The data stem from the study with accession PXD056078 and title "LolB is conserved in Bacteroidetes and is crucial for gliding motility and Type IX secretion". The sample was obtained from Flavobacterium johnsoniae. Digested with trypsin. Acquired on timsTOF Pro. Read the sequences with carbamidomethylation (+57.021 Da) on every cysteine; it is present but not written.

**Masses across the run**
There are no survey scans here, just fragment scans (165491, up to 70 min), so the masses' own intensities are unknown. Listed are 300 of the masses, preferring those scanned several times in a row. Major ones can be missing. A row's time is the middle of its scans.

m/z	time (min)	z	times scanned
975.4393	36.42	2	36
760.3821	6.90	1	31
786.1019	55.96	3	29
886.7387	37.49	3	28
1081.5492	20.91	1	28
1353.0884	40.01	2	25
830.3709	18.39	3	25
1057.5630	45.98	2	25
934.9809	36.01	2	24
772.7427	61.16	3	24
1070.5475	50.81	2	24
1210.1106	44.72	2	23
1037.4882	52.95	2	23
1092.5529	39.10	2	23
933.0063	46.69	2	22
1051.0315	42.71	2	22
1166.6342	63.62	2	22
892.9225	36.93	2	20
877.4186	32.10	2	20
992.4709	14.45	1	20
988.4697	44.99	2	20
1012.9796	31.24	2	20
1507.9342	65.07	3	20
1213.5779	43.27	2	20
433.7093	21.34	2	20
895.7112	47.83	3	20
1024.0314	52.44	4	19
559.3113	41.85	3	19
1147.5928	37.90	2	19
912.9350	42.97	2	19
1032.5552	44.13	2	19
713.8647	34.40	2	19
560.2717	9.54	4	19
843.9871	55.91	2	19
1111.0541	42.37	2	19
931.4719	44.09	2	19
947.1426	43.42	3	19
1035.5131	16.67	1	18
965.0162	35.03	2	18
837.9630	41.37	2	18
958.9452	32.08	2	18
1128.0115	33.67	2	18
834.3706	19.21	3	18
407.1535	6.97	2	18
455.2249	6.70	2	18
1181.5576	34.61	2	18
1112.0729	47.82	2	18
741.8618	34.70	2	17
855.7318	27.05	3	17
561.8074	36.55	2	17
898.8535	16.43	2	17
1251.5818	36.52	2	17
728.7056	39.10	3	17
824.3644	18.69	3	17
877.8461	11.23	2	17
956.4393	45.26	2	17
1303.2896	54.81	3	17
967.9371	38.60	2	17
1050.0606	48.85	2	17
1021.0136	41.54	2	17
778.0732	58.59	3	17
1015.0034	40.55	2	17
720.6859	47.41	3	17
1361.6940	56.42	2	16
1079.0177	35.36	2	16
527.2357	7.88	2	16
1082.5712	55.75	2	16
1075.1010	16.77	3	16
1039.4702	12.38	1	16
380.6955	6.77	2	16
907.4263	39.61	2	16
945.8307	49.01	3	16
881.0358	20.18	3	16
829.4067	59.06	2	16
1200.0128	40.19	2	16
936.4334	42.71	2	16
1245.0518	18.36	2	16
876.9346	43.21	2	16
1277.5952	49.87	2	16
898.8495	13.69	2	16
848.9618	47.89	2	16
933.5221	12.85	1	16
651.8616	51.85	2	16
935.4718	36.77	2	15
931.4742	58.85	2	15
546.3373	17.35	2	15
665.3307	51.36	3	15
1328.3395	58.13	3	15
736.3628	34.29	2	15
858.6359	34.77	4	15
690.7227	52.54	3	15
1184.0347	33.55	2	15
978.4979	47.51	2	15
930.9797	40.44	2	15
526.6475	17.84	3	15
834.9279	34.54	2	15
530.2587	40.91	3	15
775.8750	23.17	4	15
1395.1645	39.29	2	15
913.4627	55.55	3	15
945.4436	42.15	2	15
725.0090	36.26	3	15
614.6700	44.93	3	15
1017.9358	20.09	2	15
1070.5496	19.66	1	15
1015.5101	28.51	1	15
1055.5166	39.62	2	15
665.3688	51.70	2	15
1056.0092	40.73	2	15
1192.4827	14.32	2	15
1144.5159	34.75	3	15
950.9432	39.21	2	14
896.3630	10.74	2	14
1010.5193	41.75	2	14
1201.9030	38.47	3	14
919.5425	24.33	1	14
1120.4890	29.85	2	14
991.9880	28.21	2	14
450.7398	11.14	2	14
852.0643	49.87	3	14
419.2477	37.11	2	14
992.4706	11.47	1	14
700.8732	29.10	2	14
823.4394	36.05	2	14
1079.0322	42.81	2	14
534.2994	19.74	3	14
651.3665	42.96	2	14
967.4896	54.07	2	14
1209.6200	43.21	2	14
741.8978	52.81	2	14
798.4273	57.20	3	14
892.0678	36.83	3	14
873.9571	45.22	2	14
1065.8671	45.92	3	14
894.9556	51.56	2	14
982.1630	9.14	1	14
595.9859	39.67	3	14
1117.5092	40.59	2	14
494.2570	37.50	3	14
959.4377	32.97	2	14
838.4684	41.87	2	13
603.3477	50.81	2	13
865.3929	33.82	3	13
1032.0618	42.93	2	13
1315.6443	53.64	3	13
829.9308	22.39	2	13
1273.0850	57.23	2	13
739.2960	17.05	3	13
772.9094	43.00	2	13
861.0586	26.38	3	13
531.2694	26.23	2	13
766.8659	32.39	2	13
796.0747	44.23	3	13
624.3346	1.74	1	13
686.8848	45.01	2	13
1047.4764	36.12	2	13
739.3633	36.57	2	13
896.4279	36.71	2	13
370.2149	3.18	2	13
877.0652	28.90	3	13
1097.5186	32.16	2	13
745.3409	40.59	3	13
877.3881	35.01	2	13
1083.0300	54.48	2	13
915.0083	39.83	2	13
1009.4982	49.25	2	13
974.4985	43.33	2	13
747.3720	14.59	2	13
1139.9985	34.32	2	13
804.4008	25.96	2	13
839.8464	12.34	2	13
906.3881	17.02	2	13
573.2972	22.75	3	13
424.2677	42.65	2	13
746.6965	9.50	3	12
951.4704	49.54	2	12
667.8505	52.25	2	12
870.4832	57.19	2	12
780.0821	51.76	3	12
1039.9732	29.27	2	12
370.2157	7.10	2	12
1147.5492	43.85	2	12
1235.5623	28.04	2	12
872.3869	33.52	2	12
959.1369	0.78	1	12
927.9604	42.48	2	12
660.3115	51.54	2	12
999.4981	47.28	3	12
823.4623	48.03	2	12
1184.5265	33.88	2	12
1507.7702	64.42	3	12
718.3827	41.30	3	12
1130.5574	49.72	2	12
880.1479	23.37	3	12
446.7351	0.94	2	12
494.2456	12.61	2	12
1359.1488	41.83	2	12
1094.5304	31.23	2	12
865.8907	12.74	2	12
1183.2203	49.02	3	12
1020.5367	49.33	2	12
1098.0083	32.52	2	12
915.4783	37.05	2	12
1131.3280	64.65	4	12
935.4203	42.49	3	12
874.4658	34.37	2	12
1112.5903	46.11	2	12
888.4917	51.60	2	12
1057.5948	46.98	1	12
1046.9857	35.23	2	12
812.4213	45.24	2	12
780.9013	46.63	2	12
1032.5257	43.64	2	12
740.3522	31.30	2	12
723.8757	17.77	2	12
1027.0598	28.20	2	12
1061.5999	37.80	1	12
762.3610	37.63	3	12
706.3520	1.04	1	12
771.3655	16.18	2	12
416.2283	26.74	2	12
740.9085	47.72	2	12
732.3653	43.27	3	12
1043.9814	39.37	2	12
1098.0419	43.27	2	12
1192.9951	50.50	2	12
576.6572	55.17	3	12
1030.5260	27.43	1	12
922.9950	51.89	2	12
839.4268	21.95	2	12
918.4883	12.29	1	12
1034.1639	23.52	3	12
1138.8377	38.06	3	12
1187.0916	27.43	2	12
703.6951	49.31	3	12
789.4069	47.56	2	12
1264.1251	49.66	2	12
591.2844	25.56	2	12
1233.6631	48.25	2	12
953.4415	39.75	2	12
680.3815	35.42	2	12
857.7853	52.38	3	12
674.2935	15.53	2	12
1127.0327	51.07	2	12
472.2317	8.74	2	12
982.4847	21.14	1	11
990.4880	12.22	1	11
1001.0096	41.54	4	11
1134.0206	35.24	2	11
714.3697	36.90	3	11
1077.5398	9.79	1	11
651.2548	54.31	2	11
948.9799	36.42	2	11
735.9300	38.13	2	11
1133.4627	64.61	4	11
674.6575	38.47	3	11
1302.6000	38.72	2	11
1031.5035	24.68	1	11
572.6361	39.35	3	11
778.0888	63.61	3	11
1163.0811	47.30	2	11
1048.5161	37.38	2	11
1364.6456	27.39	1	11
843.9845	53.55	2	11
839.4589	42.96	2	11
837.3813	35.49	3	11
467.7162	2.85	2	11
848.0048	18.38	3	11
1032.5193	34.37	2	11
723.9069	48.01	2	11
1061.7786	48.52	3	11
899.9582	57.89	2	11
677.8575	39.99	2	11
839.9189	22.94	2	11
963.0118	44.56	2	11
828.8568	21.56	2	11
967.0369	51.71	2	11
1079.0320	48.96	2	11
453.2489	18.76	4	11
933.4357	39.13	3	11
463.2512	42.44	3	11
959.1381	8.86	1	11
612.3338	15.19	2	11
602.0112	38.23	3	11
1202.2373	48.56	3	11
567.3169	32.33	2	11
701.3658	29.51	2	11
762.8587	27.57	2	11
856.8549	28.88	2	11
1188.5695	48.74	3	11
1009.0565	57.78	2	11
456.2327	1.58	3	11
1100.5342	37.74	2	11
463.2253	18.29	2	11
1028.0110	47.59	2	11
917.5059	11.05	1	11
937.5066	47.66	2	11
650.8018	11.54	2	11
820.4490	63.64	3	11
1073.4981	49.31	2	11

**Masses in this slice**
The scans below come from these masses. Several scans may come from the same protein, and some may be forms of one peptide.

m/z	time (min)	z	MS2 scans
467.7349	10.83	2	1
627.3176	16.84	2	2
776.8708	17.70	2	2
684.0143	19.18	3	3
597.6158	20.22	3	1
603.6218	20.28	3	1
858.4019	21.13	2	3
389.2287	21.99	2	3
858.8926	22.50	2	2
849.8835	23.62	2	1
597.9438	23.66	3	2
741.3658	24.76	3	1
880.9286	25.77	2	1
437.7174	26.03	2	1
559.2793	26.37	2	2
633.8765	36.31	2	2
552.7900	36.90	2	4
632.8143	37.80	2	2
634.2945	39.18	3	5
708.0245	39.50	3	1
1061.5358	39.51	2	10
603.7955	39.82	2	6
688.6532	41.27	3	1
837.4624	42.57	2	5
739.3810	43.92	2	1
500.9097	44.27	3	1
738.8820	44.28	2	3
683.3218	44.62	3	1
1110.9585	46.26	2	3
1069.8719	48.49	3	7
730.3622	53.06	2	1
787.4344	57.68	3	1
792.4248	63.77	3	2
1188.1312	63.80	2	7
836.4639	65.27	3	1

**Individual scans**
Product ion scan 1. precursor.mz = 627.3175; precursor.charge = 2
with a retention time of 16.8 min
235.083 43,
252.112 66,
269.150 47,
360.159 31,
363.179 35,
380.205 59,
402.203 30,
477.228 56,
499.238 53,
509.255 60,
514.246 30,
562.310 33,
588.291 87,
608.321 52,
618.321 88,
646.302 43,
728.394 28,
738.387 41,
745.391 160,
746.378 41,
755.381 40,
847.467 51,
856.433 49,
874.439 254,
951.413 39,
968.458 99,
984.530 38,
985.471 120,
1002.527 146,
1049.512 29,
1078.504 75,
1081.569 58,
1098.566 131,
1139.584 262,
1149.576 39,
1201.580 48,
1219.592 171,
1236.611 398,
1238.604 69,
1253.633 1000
Putative peptide: NHKEVFTEIH
Confidence: very high, 99%
Protein: Cystathionine gamma-synthase (Fjoh_2131, A5FI08)
Fragment ions:
235.08: b_2-NH3
252.11: b_2
363.18: b_3-NH3
380.21: b_3
509.26: b_4
608.32: b_5
618.32: parent-H2O^2+
745.39: y_6
755.38: b_6
856.43: b_7
874.44: y_7
968.46: b_8-NH3
984.53: y_8-H2O
985.47: b_8
1002.53: y_8
1098.57: b_9
1139.58: y_9
1253.63: parent

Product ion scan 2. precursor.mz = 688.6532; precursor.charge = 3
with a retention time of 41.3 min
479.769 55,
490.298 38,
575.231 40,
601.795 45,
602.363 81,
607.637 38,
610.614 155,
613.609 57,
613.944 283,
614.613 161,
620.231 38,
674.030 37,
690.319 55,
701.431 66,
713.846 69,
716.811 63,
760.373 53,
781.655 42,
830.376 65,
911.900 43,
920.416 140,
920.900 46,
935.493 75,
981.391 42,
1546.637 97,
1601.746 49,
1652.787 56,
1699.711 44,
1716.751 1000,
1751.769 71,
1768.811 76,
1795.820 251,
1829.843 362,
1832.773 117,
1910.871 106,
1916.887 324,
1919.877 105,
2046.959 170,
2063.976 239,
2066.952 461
Putative peptide: FSIGLDNDIDRTYEM(+15.99)MK
Confidence: low, 50%
Close rivals: FSIGLDNDIDRTYEMM(+15.99)K (low, 40%)
Protein: Cystathionine gamma-synthase (Fjoh_2131, A5FI08)
Fragment ions for the first candidate:
830.38: y_13^2+
1546.64: y_12
1699.71: y_14-NH3
1716.75: y_14
1768.81: b_15-H2O
1829.84: y_15
1916.89: y_16

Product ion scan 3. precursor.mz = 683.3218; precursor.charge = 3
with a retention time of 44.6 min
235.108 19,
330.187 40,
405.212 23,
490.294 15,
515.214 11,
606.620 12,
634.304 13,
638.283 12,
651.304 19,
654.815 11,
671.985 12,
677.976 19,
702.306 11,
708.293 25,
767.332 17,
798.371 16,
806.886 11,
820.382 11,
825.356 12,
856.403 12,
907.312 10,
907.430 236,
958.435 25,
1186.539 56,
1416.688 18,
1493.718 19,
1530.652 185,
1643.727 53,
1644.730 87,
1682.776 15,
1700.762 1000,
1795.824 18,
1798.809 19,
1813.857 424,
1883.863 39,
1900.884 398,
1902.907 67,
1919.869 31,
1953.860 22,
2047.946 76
Putative peptide: FSIGLDNDIDRTYEMMK
Confidence: very high, 99%
Protein: Cystathionine gamma-synthase (Fjoh_2131, A5FI08)
Fragment ions:
235.11: b_2
330.19: b_3-H2O
405.21: b_4
651.30: y_10^2+
820.38: b_14^2+
907.43: y_15^2+
958.44: y_7
1186.54: y_9
1493.72: b_13-NH3
1530.65: y_12
1643.73: y_13
1644.73: y_13 13C
1682.78: y_14-H2O
1700.76: y_14
1795.82: y_15-H2O
1813.86: y_15
1883.86: b_16-H2O
1900.88: y_16
2047.95: parent

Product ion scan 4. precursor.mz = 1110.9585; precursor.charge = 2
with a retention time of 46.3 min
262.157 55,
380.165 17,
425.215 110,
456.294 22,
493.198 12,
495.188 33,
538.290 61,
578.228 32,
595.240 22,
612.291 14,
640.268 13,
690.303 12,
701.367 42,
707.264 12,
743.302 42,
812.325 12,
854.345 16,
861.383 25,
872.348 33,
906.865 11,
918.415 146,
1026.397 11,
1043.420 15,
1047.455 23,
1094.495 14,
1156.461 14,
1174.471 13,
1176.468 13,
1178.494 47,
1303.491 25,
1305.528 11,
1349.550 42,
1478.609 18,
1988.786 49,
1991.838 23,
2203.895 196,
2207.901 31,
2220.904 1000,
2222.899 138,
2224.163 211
Putative peptide: TMFDTFEGNMEGCYLYSR
Confidence: very high, 99%
Protein: Cystathionine gamma-synthase (Fjoh_2131, A5FI08)
Fragment ions:
380.17: b_3
425.22: y_3
495.19: b_4
538.29: y_4
578.23: b_5-H2O
701.37: y_5
743.30: b_6
854.35: b_7-H2O
861.38: y_6
872.35: b_7
918.42: y_7
1026.40: b_9-NH3
1043.42: b_9
1047.46: y_8
1156.46: b_10-H2O
1174.47: b_10
1178.49: y_9
1303.49: b_11
1349.55: y_11
1478.61: y_12
1988.79: y_16
2220.90: parent

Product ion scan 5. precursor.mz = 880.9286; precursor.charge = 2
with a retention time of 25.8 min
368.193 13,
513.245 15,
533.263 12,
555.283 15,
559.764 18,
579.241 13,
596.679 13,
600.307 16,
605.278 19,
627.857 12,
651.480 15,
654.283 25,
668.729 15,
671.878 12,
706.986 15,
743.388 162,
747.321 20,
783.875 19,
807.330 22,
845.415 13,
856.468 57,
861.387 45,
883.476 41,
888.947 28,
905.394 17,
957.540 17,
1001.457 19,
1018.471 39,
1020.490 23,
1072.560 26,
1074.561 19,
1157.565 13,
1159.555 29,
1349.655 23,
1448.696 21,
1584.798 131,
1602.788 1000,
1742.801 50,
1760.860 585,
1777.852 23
Putative peptide: SAPGTSTSSEIPLEEQK
Confidence: moderate, 75%
Protein: Cystathionine gamma-synthase (Fjoh_2131, A5FI08), if the peptide is right
Fragment ions:
533.26: y_4
743.39: y_6
856.47: y_7
905.39: b_10
1018.47: b_11
1072.56: y_9
1448.70: y_13
1584.80: y_15-H2O
1602.79: y_15
1760.86: parent

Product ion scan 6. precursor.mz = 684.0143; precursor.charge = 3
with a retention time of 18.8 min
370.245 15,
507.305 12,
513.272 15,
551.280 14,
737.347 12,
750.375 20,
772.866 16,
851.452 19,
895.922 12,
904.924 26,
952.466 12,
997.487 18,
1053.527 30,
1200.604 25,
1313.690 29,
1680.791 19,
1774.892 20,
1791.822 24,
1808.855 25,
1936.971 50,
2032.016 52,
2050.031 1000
Putative peptide: IKQHSHNAHFLADQFEK
Confidence: very high, 99%
Protein: Cystathionine gamma-synthase (Fjoh_2131, A5FI08)
Fragment ions:
370.25: b_3
507.31: b_4
551.28: y_4
737.35: y_6
750.38: b_13^2+
895.92: y_15-H2O^2+
904.92: y_15^2+
952.47: b_16^2+
997.49: y_8
1053.53: b_9
1200.60: b_10
1313.69: b_11
1680.79: y_14
1774.89: b_15
1791.82: y_15-NH3
1808.86: y_15
1936.97: y_16
2050.03: parent

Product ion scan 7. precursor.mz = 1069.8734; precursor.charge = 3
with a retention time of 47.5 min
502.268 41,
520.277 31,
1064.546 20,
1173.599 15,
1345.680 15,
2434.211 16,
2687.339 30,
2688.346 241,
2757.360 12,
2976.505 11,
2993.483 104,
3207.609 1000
Putative peptide: TLFSAPGTSTSSEIPLEEQKEMGLTDGLIR
Confidence: low, 60%
Protein: Cystathionine gamma-synthase (Fjoh_2131, A5FI08), if the peptide is right
Fragment ions:
502.27: b_5-H2O
520.28: b_5
1173.60: y_21^2+
2688.35: y_25
2976.51: y_28-NH3
2993.48: y_28
3207.61: parent

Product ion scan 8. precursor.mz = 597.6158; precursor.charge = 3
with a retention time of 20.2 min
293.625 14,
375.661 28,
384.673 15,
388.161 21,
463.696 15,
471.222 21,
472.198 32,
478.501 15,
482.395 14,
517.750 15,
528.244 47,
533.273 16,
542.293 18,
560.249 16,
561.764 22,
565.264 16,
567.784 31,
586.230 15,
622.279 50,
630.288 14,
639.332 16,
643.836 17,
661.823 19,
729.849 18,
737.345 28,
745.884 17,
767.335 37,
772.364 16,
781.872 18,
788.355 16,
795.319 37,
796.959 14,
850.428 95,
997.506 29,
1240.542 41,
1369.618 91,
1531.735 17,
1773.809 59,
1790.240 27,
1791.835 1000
Putative peptide: QHS(-18.01)HNAHFLADQFEK
Confidence: very low, 30%
Protein: Cystathionine gamma-synthase (Fjoh_2131, A5FI08), if the peptide is right
Fragment ions:
293.63: b_5^2+
472.20: b_4
533.27: y_4-H2O
567.78: y_9^2+
737.35: y_6
850.43: y_7
997.51: y_8
1240.54: b_11

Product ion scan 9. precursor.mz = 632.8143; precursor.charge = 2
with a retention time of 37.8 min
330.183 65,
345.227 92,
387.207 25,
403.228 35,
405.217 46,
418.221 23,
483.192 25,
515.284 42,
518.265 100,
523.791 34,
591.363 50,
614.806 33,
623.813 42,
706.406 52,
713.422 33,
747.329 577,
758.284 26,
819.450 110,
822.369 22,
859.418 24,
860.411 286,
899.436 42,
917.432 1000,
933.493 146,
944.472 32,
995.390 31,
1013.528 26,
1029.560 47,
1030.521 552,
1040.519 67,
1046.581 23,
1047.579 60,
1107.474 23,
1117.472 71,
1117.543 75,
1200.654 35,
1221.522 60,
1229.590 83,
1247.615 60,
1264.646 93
Compared with scan 3, this peptide measures about 783.33 Da lighter. Recurring here: that scan's b_4. Shifted by that mass: that scan's y_12 to 747.33 (y_6 here), y_13 to 860.41 (y_7 here), y_14 to 917.43 (y_8 here), y_15 to 1030.52 (y_9 here), y_16 to 1117.54 (y_10 here).
Putative peptide: FSIGLDNDIDR
Confidence: very high, 99%
Protein: Cystathionine gamma-synthase (Fjoh_2131, A5FI08)
Fragment ions:
330.18: b_3-H2O
387.21: b_4-H2O
403.23: y_3
405.22: b_4
518.27: y_4
623.81: parent-H2O^2+
747.33: y_6
860.41: y_7
899.44: y_8-H2O
917.43: y_8
1030.52: y_9
1117.54: y_10

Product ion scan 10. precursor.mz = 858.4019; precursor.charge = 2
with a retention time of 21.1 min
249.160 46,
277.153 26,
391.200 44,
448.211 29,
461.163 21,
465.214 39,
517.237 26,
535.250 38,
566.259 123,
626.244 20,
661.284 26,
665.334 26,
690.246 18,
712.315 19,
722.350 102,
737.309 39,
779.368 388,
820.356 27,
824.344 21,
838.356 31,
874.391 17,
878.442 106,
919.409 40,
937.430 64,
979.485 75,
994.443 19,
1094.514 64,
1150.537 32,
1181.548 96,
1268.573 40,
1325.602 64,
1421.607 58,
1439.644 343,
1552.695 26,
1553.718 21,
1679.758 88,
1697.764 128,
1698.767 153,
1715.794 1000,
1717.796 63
Putative peptide: YINGSSDTVGGVTCASK
Confidence: very high, 99%
Protein: Cystathionine gamma-synthase (Fjoh_2131, A5FI08)
Fragment ions:
249.16: a_2
277.15: b_2
391.20: b_3
465.21: y_4
517.24: b_5-H2O
535.25: b_5
566.26: y_5
665.33: y_6
722.35: y_7
737.31: b_7
779.37: y_8
820.36: b_8-H2O
838.36: b_8
878.44: y_9
919.41: b_9-H2O
937.43: b_9
979.49: y_10
994.44: b_10
1094.51: y_11
1150.54: b_12
1181.55: y_12
1268.57: y_13
1325.60: y_14
1439.64: y_15
1715.79: parent

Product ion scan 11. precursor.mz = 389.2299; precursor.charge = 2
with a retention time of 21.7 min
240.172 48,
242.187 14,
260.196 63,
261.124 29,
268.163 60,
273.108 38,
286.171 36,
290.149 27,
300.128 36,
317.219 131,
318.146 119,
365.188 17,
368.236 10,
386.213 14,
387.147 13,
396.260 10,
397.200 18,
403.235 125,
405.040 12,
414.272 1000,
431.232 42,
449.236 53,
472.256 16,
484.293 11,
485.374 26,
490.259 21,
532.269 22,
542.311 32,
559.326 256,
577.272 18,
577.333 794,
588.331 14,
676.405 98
Putative peptide: TVYPGLK
Confidence: very high, 99%
Protein: Cystathionine gamma-synthase (Fjoh_2131, A5FI08)
Fragment ions:
242.19: y_2-H2O
260.20: y_2
261.12: int. YP
317.22: y_3
318.15: int. YPG
396.26: y_4-H2O
414.27: y_4
431.23: int. YPGL
577.33: y_5
676.41: y_6

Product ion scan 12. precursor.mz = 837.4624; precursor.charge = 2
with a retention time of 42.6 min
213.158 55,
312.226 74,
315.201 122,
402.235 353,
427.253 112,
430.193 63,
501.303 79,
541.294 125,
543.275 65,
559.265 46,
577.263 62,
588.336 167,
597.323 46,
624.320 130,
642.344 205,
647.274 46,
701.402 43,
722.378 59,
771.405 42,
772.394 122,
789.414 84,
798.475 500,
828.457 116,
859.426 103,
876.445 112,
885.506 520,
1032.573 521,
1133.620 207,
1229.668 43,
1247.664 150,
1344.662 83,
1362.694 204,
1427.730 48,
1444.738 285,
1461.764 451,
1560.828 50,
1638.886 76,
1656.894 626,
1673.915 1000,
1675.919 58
Putative peptide: LVVDNTFSPLSVSPAK
Confidence: very high, 99%
Protein: Cystathionine gamma-synthase (Fjoh_2131, A5FI08)
Fragment ions:
213.16: b_2
312.23: b_3
315.20: y_3
402.24: y_4
427.25: b_4
430.19: int. VDNT
501.30: y_5
541.29: b_5
588.34: y_6
642.34: b_6
722.38: y_14-H2O^2+
771.41: b_7-H2O
772.39: b_7-NH3
789.41: b_7
798.48: y_8
828.46: parent-H2O^2+
859.43: b_8-NH3
876.45: b_8
885.51: y_9
1032.57: y_10
1133.62: y_11
1229.67: y_12-H2O
1247.66: y_12
1344.66: y_13-H2O
1362.69: y_13
1444.74: y_14-NH3
1461.76: y_14
1560.83: y_15
1673.92: parent

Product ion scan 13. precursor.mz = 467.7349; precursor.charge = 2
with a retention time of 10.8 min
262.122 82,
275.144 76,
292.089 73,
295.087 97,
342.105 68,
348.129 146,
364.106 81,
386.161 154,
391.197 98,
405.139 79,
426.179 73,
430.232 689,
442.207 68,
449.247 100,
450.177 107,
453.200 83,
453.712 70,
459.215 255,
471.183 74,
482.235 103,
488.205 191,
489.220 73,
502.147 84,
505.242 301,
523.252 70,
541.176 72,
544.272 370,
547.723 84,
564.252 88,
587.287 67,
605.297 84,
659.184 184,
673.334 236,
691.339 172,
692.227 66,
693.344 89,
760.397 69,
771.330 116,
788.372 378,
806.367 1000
Putative peptide: KDFNPADK
Confidence: very high, 99%
Protein: Cystathionine gamma-synthase (Fjoh_2131, A5FI08)
Fragment ions:
391.20: b_3
430.23: y_4
459.22: parent-NH3^2+
488.21: b_4-NH3
505.24: b_4
544.27: y_5
673.33: b_6
691.34: y_6
771.33: b_7-NH3
788.37: b_7
806.37: y_7

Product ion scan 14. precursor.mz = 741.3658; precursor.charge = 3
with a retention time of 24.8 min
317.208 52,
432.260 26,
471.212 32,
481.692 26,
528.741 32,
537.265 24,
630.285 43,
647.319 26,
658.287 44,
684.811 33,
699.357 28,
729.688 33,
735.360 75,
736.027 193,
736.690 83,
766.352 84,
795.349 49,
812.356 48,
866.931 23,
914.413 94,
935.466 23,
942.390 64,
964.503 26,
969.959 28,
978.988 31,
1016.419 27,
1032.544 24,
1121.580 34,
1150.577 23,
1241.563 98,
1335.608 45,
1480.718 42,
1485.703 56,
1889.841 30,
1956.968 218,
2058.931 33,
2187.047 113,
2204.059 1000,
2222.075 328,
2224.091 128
Putative peptide: QHSHNAHFLADQFEKDGLK
Confidence: high, 90%
Protein: Cystathionine gamma-synthase (Fjoh_2131, A5FI08)
Fragment ions:
471.21: b_8-H2O^2+
684.81: b_12-H2O^2+
735.36: parent-H2O^3+
812.36: b_7
866.93: y_15^2+
935.47: y_16^2+
942.39: b_8-NH3
964.50: y_8
969.96: y_17-H2O^2+
978.99: y_17^2+
1150.58: y_10
1241.56: b_11-NH3
1956.97: y_17
2058.93: b_18-NH3
2222.08: parent

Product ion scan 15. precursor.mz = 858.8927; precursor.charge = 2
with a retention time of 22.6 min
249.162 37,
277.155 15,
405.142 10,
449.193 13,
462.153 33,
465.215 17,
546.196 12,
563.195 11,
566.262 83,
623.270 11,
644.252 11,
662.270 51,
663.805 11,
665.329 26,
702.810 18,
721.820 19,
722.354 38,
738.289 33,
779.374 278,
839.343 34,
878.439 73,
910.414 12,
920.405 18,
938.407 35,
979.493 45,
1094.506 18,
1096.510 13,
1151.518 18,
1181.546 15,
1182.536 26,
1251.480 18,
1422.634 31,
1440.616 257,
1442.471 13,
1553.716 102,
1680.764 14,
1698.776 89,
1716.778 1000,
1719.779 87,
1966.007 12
Relative to scan 10, this peptide measures about 0.98 Da heavier. Recurring here: scan 10's y_5, y_6, y_7, y_8, y_9, y_10, y_11 and y_12. Moved by the same mass: that scan's b_7 to 738.29, b_8 to 839.34, b_9 to 938.41, b_12 to 1151.52, y_15 to 1440.62.
Putative peptide: YIN(+0.98)GSSDTVGGVTCASK
Confidence: high, 95%
Protein: Cystathionine gamma-synthase (Fjoh_2131, A5FI08)
Fragment ions:
249.16: a_2
277.16: b_2
465.22: y_4
566.26: y_5
623.27: b_6
665.33: y_6
722.35: y_7
738.29: b_7
779.37: y_8
839.34: b_8
878.44: y_9
910.41: a_9
920.41: b_9-H2O
938.41: b_9
979.49: y_10
1094.51: y_11
1151.52: b_12
1181.55: y_12
1422.63: y_15-H2O
1440.62: y_15
1553.72: y_16
1716.78: parent

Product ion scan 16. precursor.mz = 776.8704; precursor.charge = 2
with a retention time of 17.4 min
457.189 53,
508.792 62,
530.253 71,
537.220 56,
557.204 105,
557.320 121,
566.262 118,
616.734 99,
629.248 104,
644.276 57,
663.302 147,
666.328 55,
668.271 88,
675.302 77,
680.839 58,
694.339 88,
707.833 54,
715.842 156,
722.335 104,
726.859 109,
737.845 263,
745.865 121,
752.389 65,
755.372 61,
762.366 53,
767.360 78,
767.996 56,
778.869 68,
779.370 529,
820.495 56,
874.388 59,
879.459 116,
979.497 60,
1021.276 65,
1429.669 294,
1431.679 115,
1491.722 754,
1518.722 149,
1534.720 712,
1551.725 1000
Relative to scan 10, this peptide measures about 163.06 Da lighter. The peaks in common include that scan's y_5, y_8 and y_10. Shifted by that mass: scan 10's b_8 to 675.30 (b_7 here).
Putative peptide: INGSSDTVGGVTCASK
Confidence: moderate, 80%
Protein: Cystathionine gamma-synthase (Fjoh_2131, A5FI08), if the peptide is right
Fragment ions:
566.26: y_5
663.30: y_14^2+
675.30: b_7
779.37: y_8
979.50: y_10

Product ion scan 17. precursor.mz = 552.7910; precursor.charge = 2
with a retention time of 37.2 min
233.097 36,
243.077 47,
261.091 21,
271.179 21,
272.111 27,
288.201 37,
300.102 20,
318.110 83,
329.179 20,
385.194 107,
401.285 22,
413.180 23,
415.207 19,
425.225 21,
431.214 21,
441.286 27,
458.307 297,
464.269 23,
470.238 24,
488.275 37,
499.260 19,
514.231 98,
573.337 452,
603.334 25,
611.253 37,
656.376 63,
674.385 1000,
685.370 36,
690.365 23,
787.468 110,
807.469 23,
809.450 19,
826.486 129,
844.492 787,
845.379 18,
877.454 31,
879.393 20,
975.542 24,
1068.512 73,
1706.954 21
Putative peptide: EMGLTDGLIR
Confidence: very high, 99%
Protein: Cystathionine gamma-synthase (Fjoh_2131, A5FI08)
Fragment ions:
233.10: a_2
243.08: b_2-H2O
261.09: b_2
271.18: y_2-NH3
288.20: y_2
300.10: b_3-H2O
318.11: b_3
329.18: y_6-NH3^2+
401.29: y_3
413.18: b_4-H2O
441.29: y_4-NH3
458.31: y_4
488.28: y_9^2+
514.23: b_5-H2O
573.34: y_5
656.38: y_6-H2O
674.39: y_6
787.47: y_7
826.49: y_8-H2O
844.49: y_8
975.54: y_9

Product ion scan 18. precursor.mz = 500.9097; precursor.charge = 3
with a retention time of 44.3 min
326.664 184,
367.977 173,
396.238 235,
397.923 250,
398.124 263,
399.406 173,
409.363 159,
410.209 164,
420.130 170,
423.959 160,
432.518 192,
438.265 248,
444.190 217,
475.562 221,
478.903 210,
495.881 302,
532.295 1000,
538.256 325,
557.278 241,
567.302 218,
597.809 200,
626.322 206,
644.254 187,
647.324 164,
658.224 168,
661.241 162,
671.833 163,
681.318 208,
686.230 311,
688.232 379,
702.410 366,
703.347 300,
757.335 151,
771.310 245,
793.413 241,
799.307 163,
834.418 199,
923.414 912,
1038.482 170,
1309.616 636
Putative peptide: unknown

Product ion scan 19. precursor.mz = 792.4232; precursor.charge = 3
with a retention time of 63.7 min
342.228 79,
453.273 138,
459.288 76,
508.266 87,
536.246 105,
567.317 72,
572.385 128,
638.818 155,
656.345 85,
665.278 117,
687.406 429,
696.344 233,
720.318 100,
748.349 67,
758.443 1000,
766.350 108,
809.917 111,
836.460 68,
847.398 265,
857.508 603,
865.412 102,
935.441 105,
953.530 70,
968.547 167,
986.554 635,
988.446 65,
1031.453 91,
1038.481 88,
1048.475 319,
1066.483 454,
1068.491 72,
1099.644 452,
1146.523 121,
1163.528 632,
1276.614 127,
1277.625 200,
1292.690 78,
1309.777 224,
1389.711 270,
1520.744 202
Putative peptide: VLYCETVSNPLLEVADIAGLAK
Confidence: very high, 99%
Protein: Cystathionine gamma-synthase (Fjoh_2131, A5FI08)
Fragment ions:
453.27: int. PLLE
459.29: y_5
536.25: b_4
572.39: y_6
687.41: y_7
758.44: y_8
766.35: b_6
847.40: b_7-H2O
857.51: y_9
865.41: b_7
968.55: y_10-H2O
986.55: y_10
1048.48: b_9-H2O
1066.48: b_9
1099.64: y_11
1146.52: b_10-NH3
1163.53: b_10
1276.61: b_11
1309.78: y_13
1389.71: b_12

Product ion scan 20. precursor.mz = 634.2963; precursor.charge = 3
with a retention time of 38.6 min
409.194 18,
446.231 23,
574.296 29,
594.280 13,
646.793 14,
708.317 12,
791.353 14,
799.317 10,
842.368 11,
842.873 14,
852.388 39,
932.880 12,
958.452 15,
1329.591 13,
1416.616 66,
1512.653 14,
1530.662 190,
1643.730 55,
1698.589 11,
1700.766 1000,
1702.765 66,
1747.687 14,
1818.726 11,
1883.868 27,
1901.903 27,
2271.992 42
Relative to scan 3, this peptide measures about 147.08 Da lighter. Shared peaks include that scan's y_7, y_12, y_13 and y_14.
Putative peptide: SIGLDNDIDRTYEMMK
Confidence: high, 90%
Protein: Cystathionine gamma-synthase (Fjoh_2131, A5FI08)
Fragment ions:
409.19: y_3
708.32: y_11^2+
842.37: y_14-NH3^2+
842.87: y_14-NH3^2+ 13C
958.45: y_7
1512.65: y_12-H2O
1530.66: y_12
1643.73: y_13
1700.77: y_14

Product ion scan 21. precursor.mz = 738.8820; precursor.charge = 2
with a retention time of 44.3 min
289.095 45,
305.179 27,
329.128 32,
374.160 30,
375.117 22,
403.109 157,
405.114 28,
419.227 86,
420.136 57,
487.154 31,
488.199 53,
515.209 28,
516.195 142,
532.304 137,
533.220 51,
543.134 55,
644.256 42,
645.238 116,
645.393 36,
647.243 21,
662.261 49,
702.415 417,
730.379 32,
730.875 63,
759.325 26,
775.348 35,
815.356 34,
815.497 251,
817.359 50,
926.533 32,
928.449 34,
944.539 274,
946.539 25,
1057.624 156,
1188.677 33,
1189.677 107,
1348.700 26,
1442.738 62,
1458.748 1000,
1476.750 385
Putative peptide: QCMIELGILNSAK
Confidence: very high, 99%
Protein: Cystathionine gamma-synthase (Fjoh_2131, A5FI08)
Fragment ions:
289.10: b_2
305.18: y_3
403.11: b_3-NH3
419.23: y_4
420.14: b_3
515.21: b_4-H2O
516.20: b_4-NH3
532.30: y_5
533.22: b_4
644.26: b_5-H2O
645.24: b_5-NH3
645.39: y_6
662.26: b_5
702.42: y_7
775.35: b_6
815.50: y_8
926.53: y_9-H2O
944.54: y_9
1057.62: y_10
1188.68: y_11
1348.70: y_12
1476.75: parent

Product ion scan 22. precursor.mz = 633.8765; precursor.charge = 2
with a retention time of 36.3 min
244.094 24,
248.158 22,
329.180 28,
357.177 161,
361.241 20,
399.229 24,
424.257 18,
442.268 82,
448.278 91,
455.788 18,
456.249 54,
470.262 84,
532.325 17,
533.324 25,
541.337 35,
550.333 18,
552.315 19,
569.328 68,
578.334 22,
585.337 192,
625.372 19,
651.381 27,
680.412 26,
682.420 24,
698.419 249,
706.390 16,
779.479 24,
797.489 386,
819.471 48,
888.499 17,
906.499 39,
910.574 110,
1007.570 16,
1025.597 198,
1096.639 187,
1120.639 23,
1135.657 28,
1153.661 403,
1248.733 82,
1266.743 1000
Putative peptide: LGADIVIHSLTK
Confidence: very high, 99%
Protein: Cystathionine gamma-synthase (Fjoh_2131, A5FI08)
Fragment ions:
244.09: int. GAD
248.16: y_2
329.18: a_4
357.18: b_4
361.24: y_3
442.27: a_5
448.28: y_4
455.79: y_8^2+
470.26: b_5
541.34: a_6
569.33: b_6
585.34: y_5
680.41: y_6-H2O
682.42: b_7
698.42: y_6
779.48: y_7-H2O
797.49: y_7
819.47: b_8
888.50: b_9-H2O
906.50: b_9
910.57: y_8
1025.60: y_9
1096.64: y_10
1120.64: b_11
1135.66: y_11-H2O
1153.66: y_11
1266.74: parent

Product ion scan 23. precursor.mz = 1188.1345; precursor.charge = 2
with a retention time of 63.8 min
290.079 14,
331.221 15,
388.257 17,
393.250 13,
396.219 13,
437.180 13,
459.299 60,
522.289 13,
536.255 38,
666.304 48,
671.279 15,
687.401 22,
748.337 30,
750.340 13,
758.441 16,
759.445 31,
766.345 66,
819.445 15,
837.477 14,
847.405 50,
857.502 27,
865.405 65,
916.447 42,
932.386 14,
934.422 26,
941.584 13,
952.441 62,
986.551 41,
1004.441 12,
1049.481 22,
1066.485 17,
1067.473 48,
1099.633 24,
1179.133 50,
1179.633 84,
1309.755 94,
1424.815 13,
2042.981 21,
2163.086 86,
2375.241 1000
Same neutral mass as scan 19, in a different charge state and at about the same time. The peaks in common include that scan's b_9, y_5, y_7, y_8, y_9, y_10, y_11 and y_13.
Putative peptide: VLYCETVSNPLLEVADIAGLAK
Confidence: very high, 99%
Protein: Cystathionine gamma-synthase (Fjoh_2131, A5FI08)
Fragment ions:
388.26: y_4
459.30: y_5
536.26: b_4
687.40: y_7
748.34: b_6-H2O
758.44: y_8
766.35: b_6
847.41: b_7-H2O
857.50: y_9
865.41: b_7
934.42: b_8-H2O
952.44: b_8
986.55: y_10
1049.48: b_9-NH3
1066.49: b_9
1099.63: y_11
1179.13: parent-H2O^2+
1179.63: parent-NH3^2+
1309.76: y_13
2163.09: y_20
2375.24: parent

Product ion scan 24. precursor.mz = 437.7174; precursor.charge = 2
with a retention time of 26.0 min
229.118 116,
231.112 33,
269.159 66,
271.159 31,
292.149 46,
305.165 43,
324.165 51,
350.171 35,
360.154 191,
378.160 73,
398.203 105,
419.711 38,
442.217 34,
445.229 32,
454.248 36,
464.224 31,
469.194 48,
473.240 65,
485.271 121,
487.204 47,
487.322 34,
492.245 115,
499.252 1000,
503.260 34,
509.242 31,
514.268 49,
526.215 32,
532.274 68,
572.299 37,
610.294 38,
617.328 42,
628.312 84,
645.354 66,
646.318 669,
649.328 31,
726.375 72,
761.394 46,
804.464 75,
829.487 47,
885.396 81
Putative peptide: EVFTEIH
Confidence: high, 95%
Protein: Cystathionine gamma-synthase (Fjoh_2131, A5FI08)
Fragment ions:
229.12: b_2
269.16: y_2
398.20: y_3
499.25: y_4
628.31: y_5-H2O
646.32: y_5

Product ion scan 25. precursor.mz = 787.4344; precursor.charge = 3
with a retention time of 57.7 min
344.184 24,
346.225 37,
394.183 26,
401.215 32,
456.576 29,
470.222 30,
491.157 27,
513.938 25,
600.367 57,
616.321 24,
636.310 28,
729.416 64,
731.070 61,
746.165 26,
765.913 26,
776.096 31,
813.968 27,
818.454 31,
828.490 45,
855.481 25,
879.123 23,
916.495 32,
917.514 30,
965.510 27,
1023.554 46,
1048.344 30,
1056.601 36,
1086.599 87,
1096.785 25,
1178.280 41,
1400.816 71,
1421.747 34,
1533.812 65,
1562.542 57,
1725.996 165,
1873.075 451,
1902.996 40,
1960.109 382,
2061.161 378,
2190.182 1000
Putative peptide: GIETSFVDITKLDIVEAAITPK
Confidence: very high, 99%
Protein: Cystathionine gamma-synthase (Fjoh_2131, A5FI08)
Fragment ions:
344.18: int. IET
470.22: b_5-H2O
600.37: y_6
729.42: y_7
813.97: y_15^2+
828.49: y_8
916.50: b_17^2+
1056.60: y_10
1086.60: y_20-H2O^2+
1726.00: y_16
1873.08: y_17
1903.00: b_18
1960.11: y_18
2061.16: y_19
2190.18: y_20

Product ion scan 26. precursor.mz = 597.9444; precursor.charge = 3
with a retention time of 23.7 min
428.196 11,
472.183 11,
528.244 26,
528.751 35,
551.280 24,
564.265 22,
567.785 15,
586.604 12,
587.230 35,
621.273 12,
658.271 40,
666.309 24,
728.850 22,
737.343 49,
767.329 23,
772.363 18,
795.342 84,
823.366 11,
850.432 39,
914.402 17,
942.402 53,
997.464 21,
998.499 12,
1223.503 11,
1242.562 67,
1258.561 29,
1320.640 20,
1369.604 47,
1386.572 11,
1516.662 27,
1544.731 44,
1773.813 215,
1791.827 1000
Compared with scan 6, the neutral mass is about 258.21 Da lighter. Recurring here: scan 6's y_4 and y_6. Shifted by that mass, divided by the ion's charge: scan 6's b_10 to 942.40 (b_8 here), b_13^2+ to 621.27 (b_11^2+ here), b_15 to 1516.66 (b_13 here), b_16^2+ to 823.37 (b_14^2+ here).
Putative peptide: (-17.03)-QHSHNAHFLADQFEK
Confidence: very high, 99%
Protein: Cystathionine gamma-synthase (Fjoh_2131, A5FI08)
Fragment ions:
528.24: b_9^2+
551.28: y_4
567.79: y_9^2+
587.23: b_5
621.27: b_11^2+
658.27: b_6
666.31: y_5
728.85: y_12^2+
737.34: y_6
767.33: a_7
772.36: y_13^2+
795.34: b_7
823.37: b_14^2+
850.43: y_7
914.40: a_8
942.40: b_8
1369.60: b_12
1516.66: b_13
1791.83: parent

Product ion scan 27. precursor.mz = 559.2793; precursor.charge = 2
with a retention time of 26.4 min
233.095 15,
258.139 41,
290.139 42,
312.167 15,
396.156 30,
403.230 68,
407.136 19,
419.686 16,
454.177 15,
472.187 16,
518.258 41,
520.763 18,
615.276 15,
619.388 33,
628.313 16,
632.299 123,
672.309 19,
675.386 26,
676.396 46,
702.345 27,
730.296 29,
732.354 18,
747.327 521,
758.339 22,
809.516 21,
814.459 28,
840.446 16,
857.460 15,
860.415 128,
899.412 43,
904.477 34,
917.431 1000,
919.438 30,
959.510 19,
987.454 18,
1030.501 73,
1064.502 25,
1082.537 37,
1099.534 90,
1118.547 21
Relative to scan 9, this peptide measures about 147.07 Da lighter. Shared peaks include scan 9's y_3, y_4, y_6, y_7 and y_8.
Putative peptide: SIGLDNDIDR
Confidence: very high, 99%
Protein: Cystathionine gamma-synthase (Fjoh_2131, A5FI08)
Fragment ions:
403.23: y_3
518.26: y_4
615.28: y_5-NH3
632.30: y_5
730.30: y_6-NH3
747.33: y_6
860.42: y_7
917.43: y_8

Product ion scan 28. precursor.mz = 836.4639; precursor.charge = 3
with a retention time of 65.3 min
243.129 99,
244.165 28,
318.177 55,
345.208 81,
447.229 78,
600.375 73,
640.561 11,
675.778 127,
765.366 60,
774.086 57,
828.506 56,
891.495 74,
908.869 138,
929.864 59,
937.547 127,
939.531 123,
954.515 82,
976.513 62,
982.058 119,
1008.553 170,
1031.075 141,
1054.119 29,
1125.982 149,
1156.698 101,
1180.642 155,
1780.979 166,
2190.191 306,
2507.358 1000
Putative peptide: FGIETSFVDITKLDIVEAAITPK
Confidence: high, 90%
Protein: Cystathionine gamma-synthase (Fjoh_2131, A5FI08)
Fragment ions:
244.17: y_2
318.18: b_3
345.21: y_3
447.23: b_4
600.38: y_6
954.52: b_17^2+
1031.08: y_19^2+
1180.64: y_22^2+
2190.19: y_20
2507.36: parent

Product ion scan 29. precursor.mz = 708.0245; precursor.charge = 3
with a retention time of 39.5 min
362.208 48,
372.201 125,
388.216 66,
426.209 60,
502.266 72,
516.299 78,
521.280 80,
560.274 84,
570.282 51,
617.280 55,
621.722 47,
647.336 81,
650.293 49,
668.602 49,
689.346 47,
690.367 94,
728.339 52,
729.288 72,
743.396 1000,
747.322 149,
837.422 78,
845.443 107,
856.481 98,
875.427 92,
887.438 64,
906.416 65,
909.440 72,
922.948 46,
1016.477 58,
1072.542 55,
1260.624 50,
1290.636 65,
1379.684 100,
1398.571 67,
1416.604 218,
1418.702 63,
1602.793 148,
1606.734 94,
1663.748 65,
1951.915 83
Putative peptide: TLFSAPGTSTSSEIPLEEQK
Confidence: high, 90%
Protein: Cystathionine gamma-synthase (Fjoh_2131, A5FI08)
Fragment ions:
362.21: b_3
372.20: y_6^2+
502.27: b_5-H2O
743.40: y_6
837.42: y_16^2+
856.48: y_7
1260.62: y_11
1379.68: b_14
1602.79: y_15

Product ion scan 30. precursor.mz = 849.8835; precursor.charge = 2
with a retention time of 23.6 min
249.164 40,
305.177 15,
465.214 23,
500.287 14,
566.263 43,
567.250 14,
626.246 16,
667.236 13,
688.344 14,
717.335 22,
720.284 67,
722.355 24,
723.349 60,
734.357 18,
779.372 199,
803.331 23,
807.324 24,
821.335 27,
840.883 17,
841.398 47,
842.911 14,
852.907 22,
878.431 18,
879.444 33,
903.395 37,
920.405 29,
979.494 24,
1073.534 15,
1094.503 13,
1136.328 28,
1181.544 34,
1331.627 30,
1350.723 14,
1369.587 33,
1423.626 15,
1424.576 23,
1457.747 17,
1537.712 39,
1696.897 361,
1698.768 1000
Against scan 10, this peptide measures about 17.04 Da lighter. Shared peaks include scan 10's y_4, y_5, y_7, y_8, y_9, y_10, y_11 and y_12. Moved by the same mass: that scan's b_7 to 720.28, b_8 to 821.34, b_9 to 920.41.
Putative peptide: YIN(-17.03)GSSDTVGGVTCASK
Confidence: moderate, 70%
Protein: Cystathionine gamma-synthase (Fjoh_2131, A5FI08), if the peptide is right
Fragment ions:
249.16: a_2
305.18: y_3
465.21: y_4
566.26: y_5
720.28: b_7
722.36: y_7
779.37: y_8
803.33: b_8-H2O
821.34: b_8
840.88: parent-H2O^2+
878.43: y_9
920.41: b_9
979.49: y_10
1094.50: y_11
1181.54: y_12
1698.77: parent

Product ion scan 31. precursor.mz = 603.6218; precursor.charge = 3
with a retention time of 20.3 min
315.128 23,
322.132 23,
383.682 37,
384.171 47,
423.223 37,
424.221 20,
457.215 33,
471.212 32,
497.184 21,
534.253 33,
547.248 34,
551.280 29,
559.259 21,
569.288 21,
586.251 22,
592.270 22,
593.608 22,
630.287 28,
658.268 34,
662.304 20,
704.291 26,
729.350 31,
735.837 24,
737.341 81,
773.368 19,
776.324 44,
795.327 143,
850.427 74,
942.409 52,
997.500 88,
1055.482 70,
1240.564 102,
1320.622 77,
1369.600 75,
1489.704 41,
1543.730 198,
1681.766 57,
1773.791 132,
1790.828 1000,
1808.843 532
Relative to scan 26, this peptide measures about 17.03 Da heavier. Shared peaks include scan 26's y_4, y_6 and y_7.
Putative peptide: QHSHNAHFLADQFEK
Confidence: high, 90%
Protein: Cystathionine gamma-synthase (Fjoh_2131, A5FI08)
Fragment ions:
315.13: int. ADQ
423.22: y_3
471.21: b_8-H2O^2+
534.25: y_4-NH3
551.28: y_4
559.26: y_9-NH3^2+
586.25: b_5-H2O
658.27: b_6-NH3
737.34: y_6
795.33: b_7-NH3
850.43: y_7
942.41: b_8-NH3
997.50: y_8
1055.48: b_9-NH3
1240.56: b_11-H2O
1369.60: b_12-NH3
1543.73: y_13
1808.84: parent

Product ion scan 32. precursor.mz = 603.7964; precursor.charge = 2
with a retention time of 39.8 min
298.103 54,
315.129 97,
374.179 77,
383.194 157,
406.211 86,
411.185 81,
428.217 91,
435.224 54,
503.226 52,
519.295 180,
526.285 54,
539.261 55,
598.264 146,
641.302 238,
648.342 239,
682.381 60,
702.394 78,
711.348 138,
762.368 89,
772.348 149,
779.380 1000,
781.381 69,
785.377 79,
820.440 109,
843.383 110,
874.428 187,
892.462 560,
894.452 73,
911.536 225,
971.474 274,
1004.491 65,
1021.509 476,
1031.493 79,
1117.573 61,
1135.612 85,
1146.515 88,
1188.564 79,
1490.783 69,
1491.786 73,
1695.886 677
Putative peptide: ANELMELMQK
Confidence: very high, 99%
Protein: Cystathionine gamma-synthase (Fjoh_2131, A5FI08)
Fragment ions:
298.10: b_3-NH3
315.13: b_3
406.21: y_3
411.19: b_4-NH3
428.22: b_4
519.30: y_4
648.34: y_5
779.38: y_6
892.46: y_7
1004.49: y_8-NH3
1021.51: y_8

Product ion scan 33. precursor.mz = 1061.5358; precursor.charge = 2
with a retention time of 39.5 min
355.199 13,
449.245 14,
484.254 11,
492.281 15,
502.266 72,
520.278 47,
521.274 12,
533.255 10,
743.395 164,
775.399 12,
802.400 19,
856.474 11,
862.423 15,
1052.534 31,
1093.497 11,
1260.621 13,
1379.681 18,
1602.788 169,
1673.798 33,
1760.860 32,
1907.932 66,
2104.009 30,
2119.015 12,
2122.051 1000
The same neutral mass as scan 29, at another charge and at about the same time. Recurring here: that scan's b_14, y_6, y_7, y_11 and y_15.
Putative peptide: TLFSAPGTSTSSEIPLEEQK
Confidence: high, 90%
Protein: Cystathionine gamma-synthase (Fjoh_2131, A5FI08)
Fragment ions:
449.25: b_4
492.28: a_5
502.27: b_5-H2O
520.28: b_5
533.26: y_4
743.40: y_6
775.40: b_8
856.47: y_7
862.42: b_9
1052.53: parent-H2O^2+
1260.62: y_11
1379.68: b_14
1602.79: y_15
1673.80: y_16
1760.86: y_17
1907.93: y_18
2122.05: parent

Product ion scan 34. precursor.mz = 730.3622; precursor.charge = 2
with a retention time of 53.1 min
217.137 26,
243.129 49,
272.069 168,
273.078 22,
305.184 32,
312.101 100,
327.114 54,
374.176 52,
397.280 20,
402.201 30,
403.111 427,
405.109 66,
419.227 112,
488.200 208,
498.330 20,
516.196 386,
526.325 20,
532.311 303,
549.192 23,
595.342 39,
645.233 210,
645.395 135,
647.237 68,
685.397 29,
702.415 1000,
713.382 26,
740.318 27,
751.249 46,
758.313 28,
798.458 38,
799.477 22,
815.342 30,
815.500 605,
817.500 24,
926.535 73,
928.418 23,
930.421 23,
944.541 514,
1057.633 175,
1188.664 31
Against scan 21, the neutral mass is about 17.04 Da lighter. The peaks in common include that scan's y_4, y_5, y_6, y_7, y_8, y_9, y_10 and y_11. Moved by the same mass: that scan's b_5 to 645.23, b_6 to 758.31.
Putative peptide: (-17.03)-QCMIELGILNSAK
Confidence: high, 90%
Protein: Cystathionine gamma-synthase (Fjoh_2131, A5FI08)
Fragment ions:
272.07: b_2
305.18: y_3
374.18: int. MIE
397.28: int. LGIL
402.20: y_4-NH3
403.11: b_3
419.23: y_4
488.20: a_4
516.20: b_4
532.31: y_5
645.23: b_5
645.40: y_6
685.40: y_7-NH3
702.42: y_7
740.32: b_6-H2O
758.31: b_6
815.34: b_7
815.50: y_8
926.54: y_9-H2O
928.42: b_8
944.54: y_9
1057.63: y_10
1188.66: y_11

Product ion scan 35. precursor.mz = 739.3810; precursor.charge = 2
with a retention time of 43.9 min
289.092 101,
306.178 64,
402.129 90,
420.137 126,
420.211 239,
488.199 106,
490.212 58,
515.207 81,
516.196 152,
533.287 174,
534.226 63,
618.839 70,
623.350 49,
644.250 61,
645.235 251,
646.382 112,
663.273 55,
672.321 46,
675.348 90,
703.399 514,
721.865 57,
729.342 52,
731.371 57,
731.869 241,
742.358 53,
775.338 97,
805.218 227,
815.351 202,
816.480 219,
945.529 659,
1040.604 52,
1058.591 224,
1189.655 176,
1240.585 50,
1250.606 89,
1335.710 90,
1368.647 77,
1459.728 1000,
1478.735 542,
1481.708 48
Compared with scan 21, this peptide measures about 1.00 Da heavier. Shared peaks include that scan's b_2, b_3 and b_6. Shifted by that mass: that scan's y_6 to 646.38, y_7 to 703.40, y_8 to 816.48, y_9 to 945.53, y_11 to 1189.66.
Putative peptide: QCMIELGILN(+0.98)SAK
Confidence: high, 95%
Protein: Cystathionine gamma-synthase (Fjoh_2131, A5FI08)
Fragment ions:
289.09: b_2
402.13: b_3-H2O
420.14: b_3
420.21: y_4
515.21: b_4-H2O
516.20: b_4-NH3
533.29: y_5
644.25: b_5-H2O
645.24: b_5-NH3
646.38: y_6
675.35: y_12^2+
703.40: y_7
775.34: b_6
815.35: b_7-NH3
816.48: y_8
945.53: y_9
1040.60: y_10-H2O
1058.59: y_10
1189.66: y_11

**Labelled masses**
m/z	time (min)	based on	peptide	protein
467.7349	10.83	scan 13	KDFNPADK	Cystathionine gamma-synthase (A5FI08)
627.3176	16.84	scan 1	NHKEVFTEIH	Cystathionine gamma-synthase (A5FI08)
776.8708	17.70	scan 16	INGSSDTVGGVTCASK (uncertain)	Cystathionine gamma-synthase (A5FI08), if the peptide is right
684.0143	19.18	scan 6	IKQHSHNAHFLADQFEK	Cystathionine gamma-synthase (A5FI08)
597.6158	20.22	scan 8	QHS(-18.01)HNAHFLADQFEK (only a guess)	Cystathionine gamma-synthase (A5FI08), if the peptide is right
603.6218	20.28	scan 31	QHSHNAHFLADQFEK	Cystathionine gamma-synthase (A5FI08)
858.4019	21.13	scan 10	YINGSSDTVGGVTCASK	Cystathionine gamma-synthase (A5FI08)
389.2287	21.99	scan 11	TVYPGLK	Cystathionine gamma-synthase (A5FI08)
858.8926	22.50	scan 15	YIN(+0.98)GSSDTVGGVTCASK	Cystathionine gamma-synthase (A5FI08)
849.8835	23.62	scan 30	YIN(-17.03)GSSDTVGGVTCASK (uncertain)	Cystathionine gamma-synthase (A5FI08), if the peptide is right
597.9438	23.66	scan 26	(-17.03)-QHSHNAHFLADQFEK	Cystathionine gamma-synthase (A5FI08)
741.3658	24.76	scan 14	QHSHNAHFLADQFEKDGLK	Cystathionine gamma-synthase (A5FI08)
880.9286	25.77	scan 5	SAPGTSTSSEIPLEEQK (uncertain)	Cystathionine gamma-synthase (A5FI08), if the peptide is right
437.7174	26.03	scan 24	EVFTEIH	Cystathionine gamma-synthase (A5FI08)
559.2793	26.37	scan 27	SIGLDNDIDR	Cystathionine gamma-synthase (A5FI08)
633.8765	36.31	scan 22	LGADIVIHSLTK	Cystathionine gamma-synthase (A5FI08)
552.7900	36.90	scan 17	EMGLTDGLIR	Cystathionine gamma-synthase (A5FI08)
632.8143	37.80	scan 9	FSIGLDNDIDR	Cystathionine gamma-synthase (A5FI08)
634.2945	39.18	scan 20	SIGLDNDIDRTYEMMK	Cystathionine gamma-synthase (A5FI08)
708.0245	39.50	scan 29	TLFSAPGTSTSSEIPLEEQK	Cystathionine gamma-synthase (A5FI08)
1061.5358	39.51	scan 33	TLFSAPGTSTSSEIPLEEQK	Cystathionine gamma-synthase (A5FI08)
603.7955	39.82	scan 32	ANELMELMQK	Cystathionine gamma-synthase (A5FI08)
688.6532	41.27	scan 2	FSIGLDNDIDRTYEM(+15.99)MK (site uncertain)	Cystathionine gamma-synthase (A5FI08)
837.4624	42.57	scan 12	LVVDNTFSPLSVSPAK	Cystathionine gamma-synthase (A5FI08)
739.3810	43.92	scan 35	QCMIELGILN(+0.98)SAK	Cystathionine gamma-synthase (A5FI08)
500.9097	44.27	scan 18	not assigned	-
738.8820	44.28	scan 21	QCMIELGILNSAK	Cystathionine gamma-synthase (A5FI08)
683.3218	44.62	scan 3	FSIGLDNDIDRTYEMMK	Cystathionine gamma-synthase (A5FI08)
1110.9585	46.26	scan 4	TMFDTFEGNMEGCYLYSR	Cystathionine gamma-synthase (A5FI08)
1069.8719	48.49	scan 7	TLFSAPGTSTSSEIPLEEQKEMGLTDGLIR (uncertain)	Cystathionine gamma-synthase (A5FI08), if the peptide is right
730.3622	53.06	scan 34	(-17.03)-QCMIELGILNSAK	Cystathionine gamma-synthase (A5FI08)
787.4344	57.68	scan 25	GIETSFVDITKLDIVEAAITPK	Cystathionine gamma-synthase (A5FI08)
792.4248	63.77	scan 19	VLYCETVSNPLLEVADIAGLAK	Cystathionine gamma-synthase (A5FI08)
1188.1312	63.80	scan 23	VLYCETVSNPLLEVADIAGLAK	Cystathionine gamma-synthase (A5FI08)
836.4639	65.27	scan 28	FGIETSFVDITKLDIVEAAITPK	Cystathionine gamma-synthase (A5FI08)

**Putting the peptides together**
- Scans 1, 2, 3, 4, 6, 9, 10, 11, 12, 13, 14, 15, 17, 19, 20, 21, 22, 23, 24, 25, 26, 27, 28, 29, 31, 32, 33, 34 and 35: 22 peptides of Cystathionine gamma-synthase (Fjoh_2131, A5FI08). These scans cover residues 2-9, 39-56, 123-145, 148-169, 178-222, 262-289, 321-330 and 345-414 of its 414 residues. Scans 5, 7, 8, 16 and 30 may belong here too.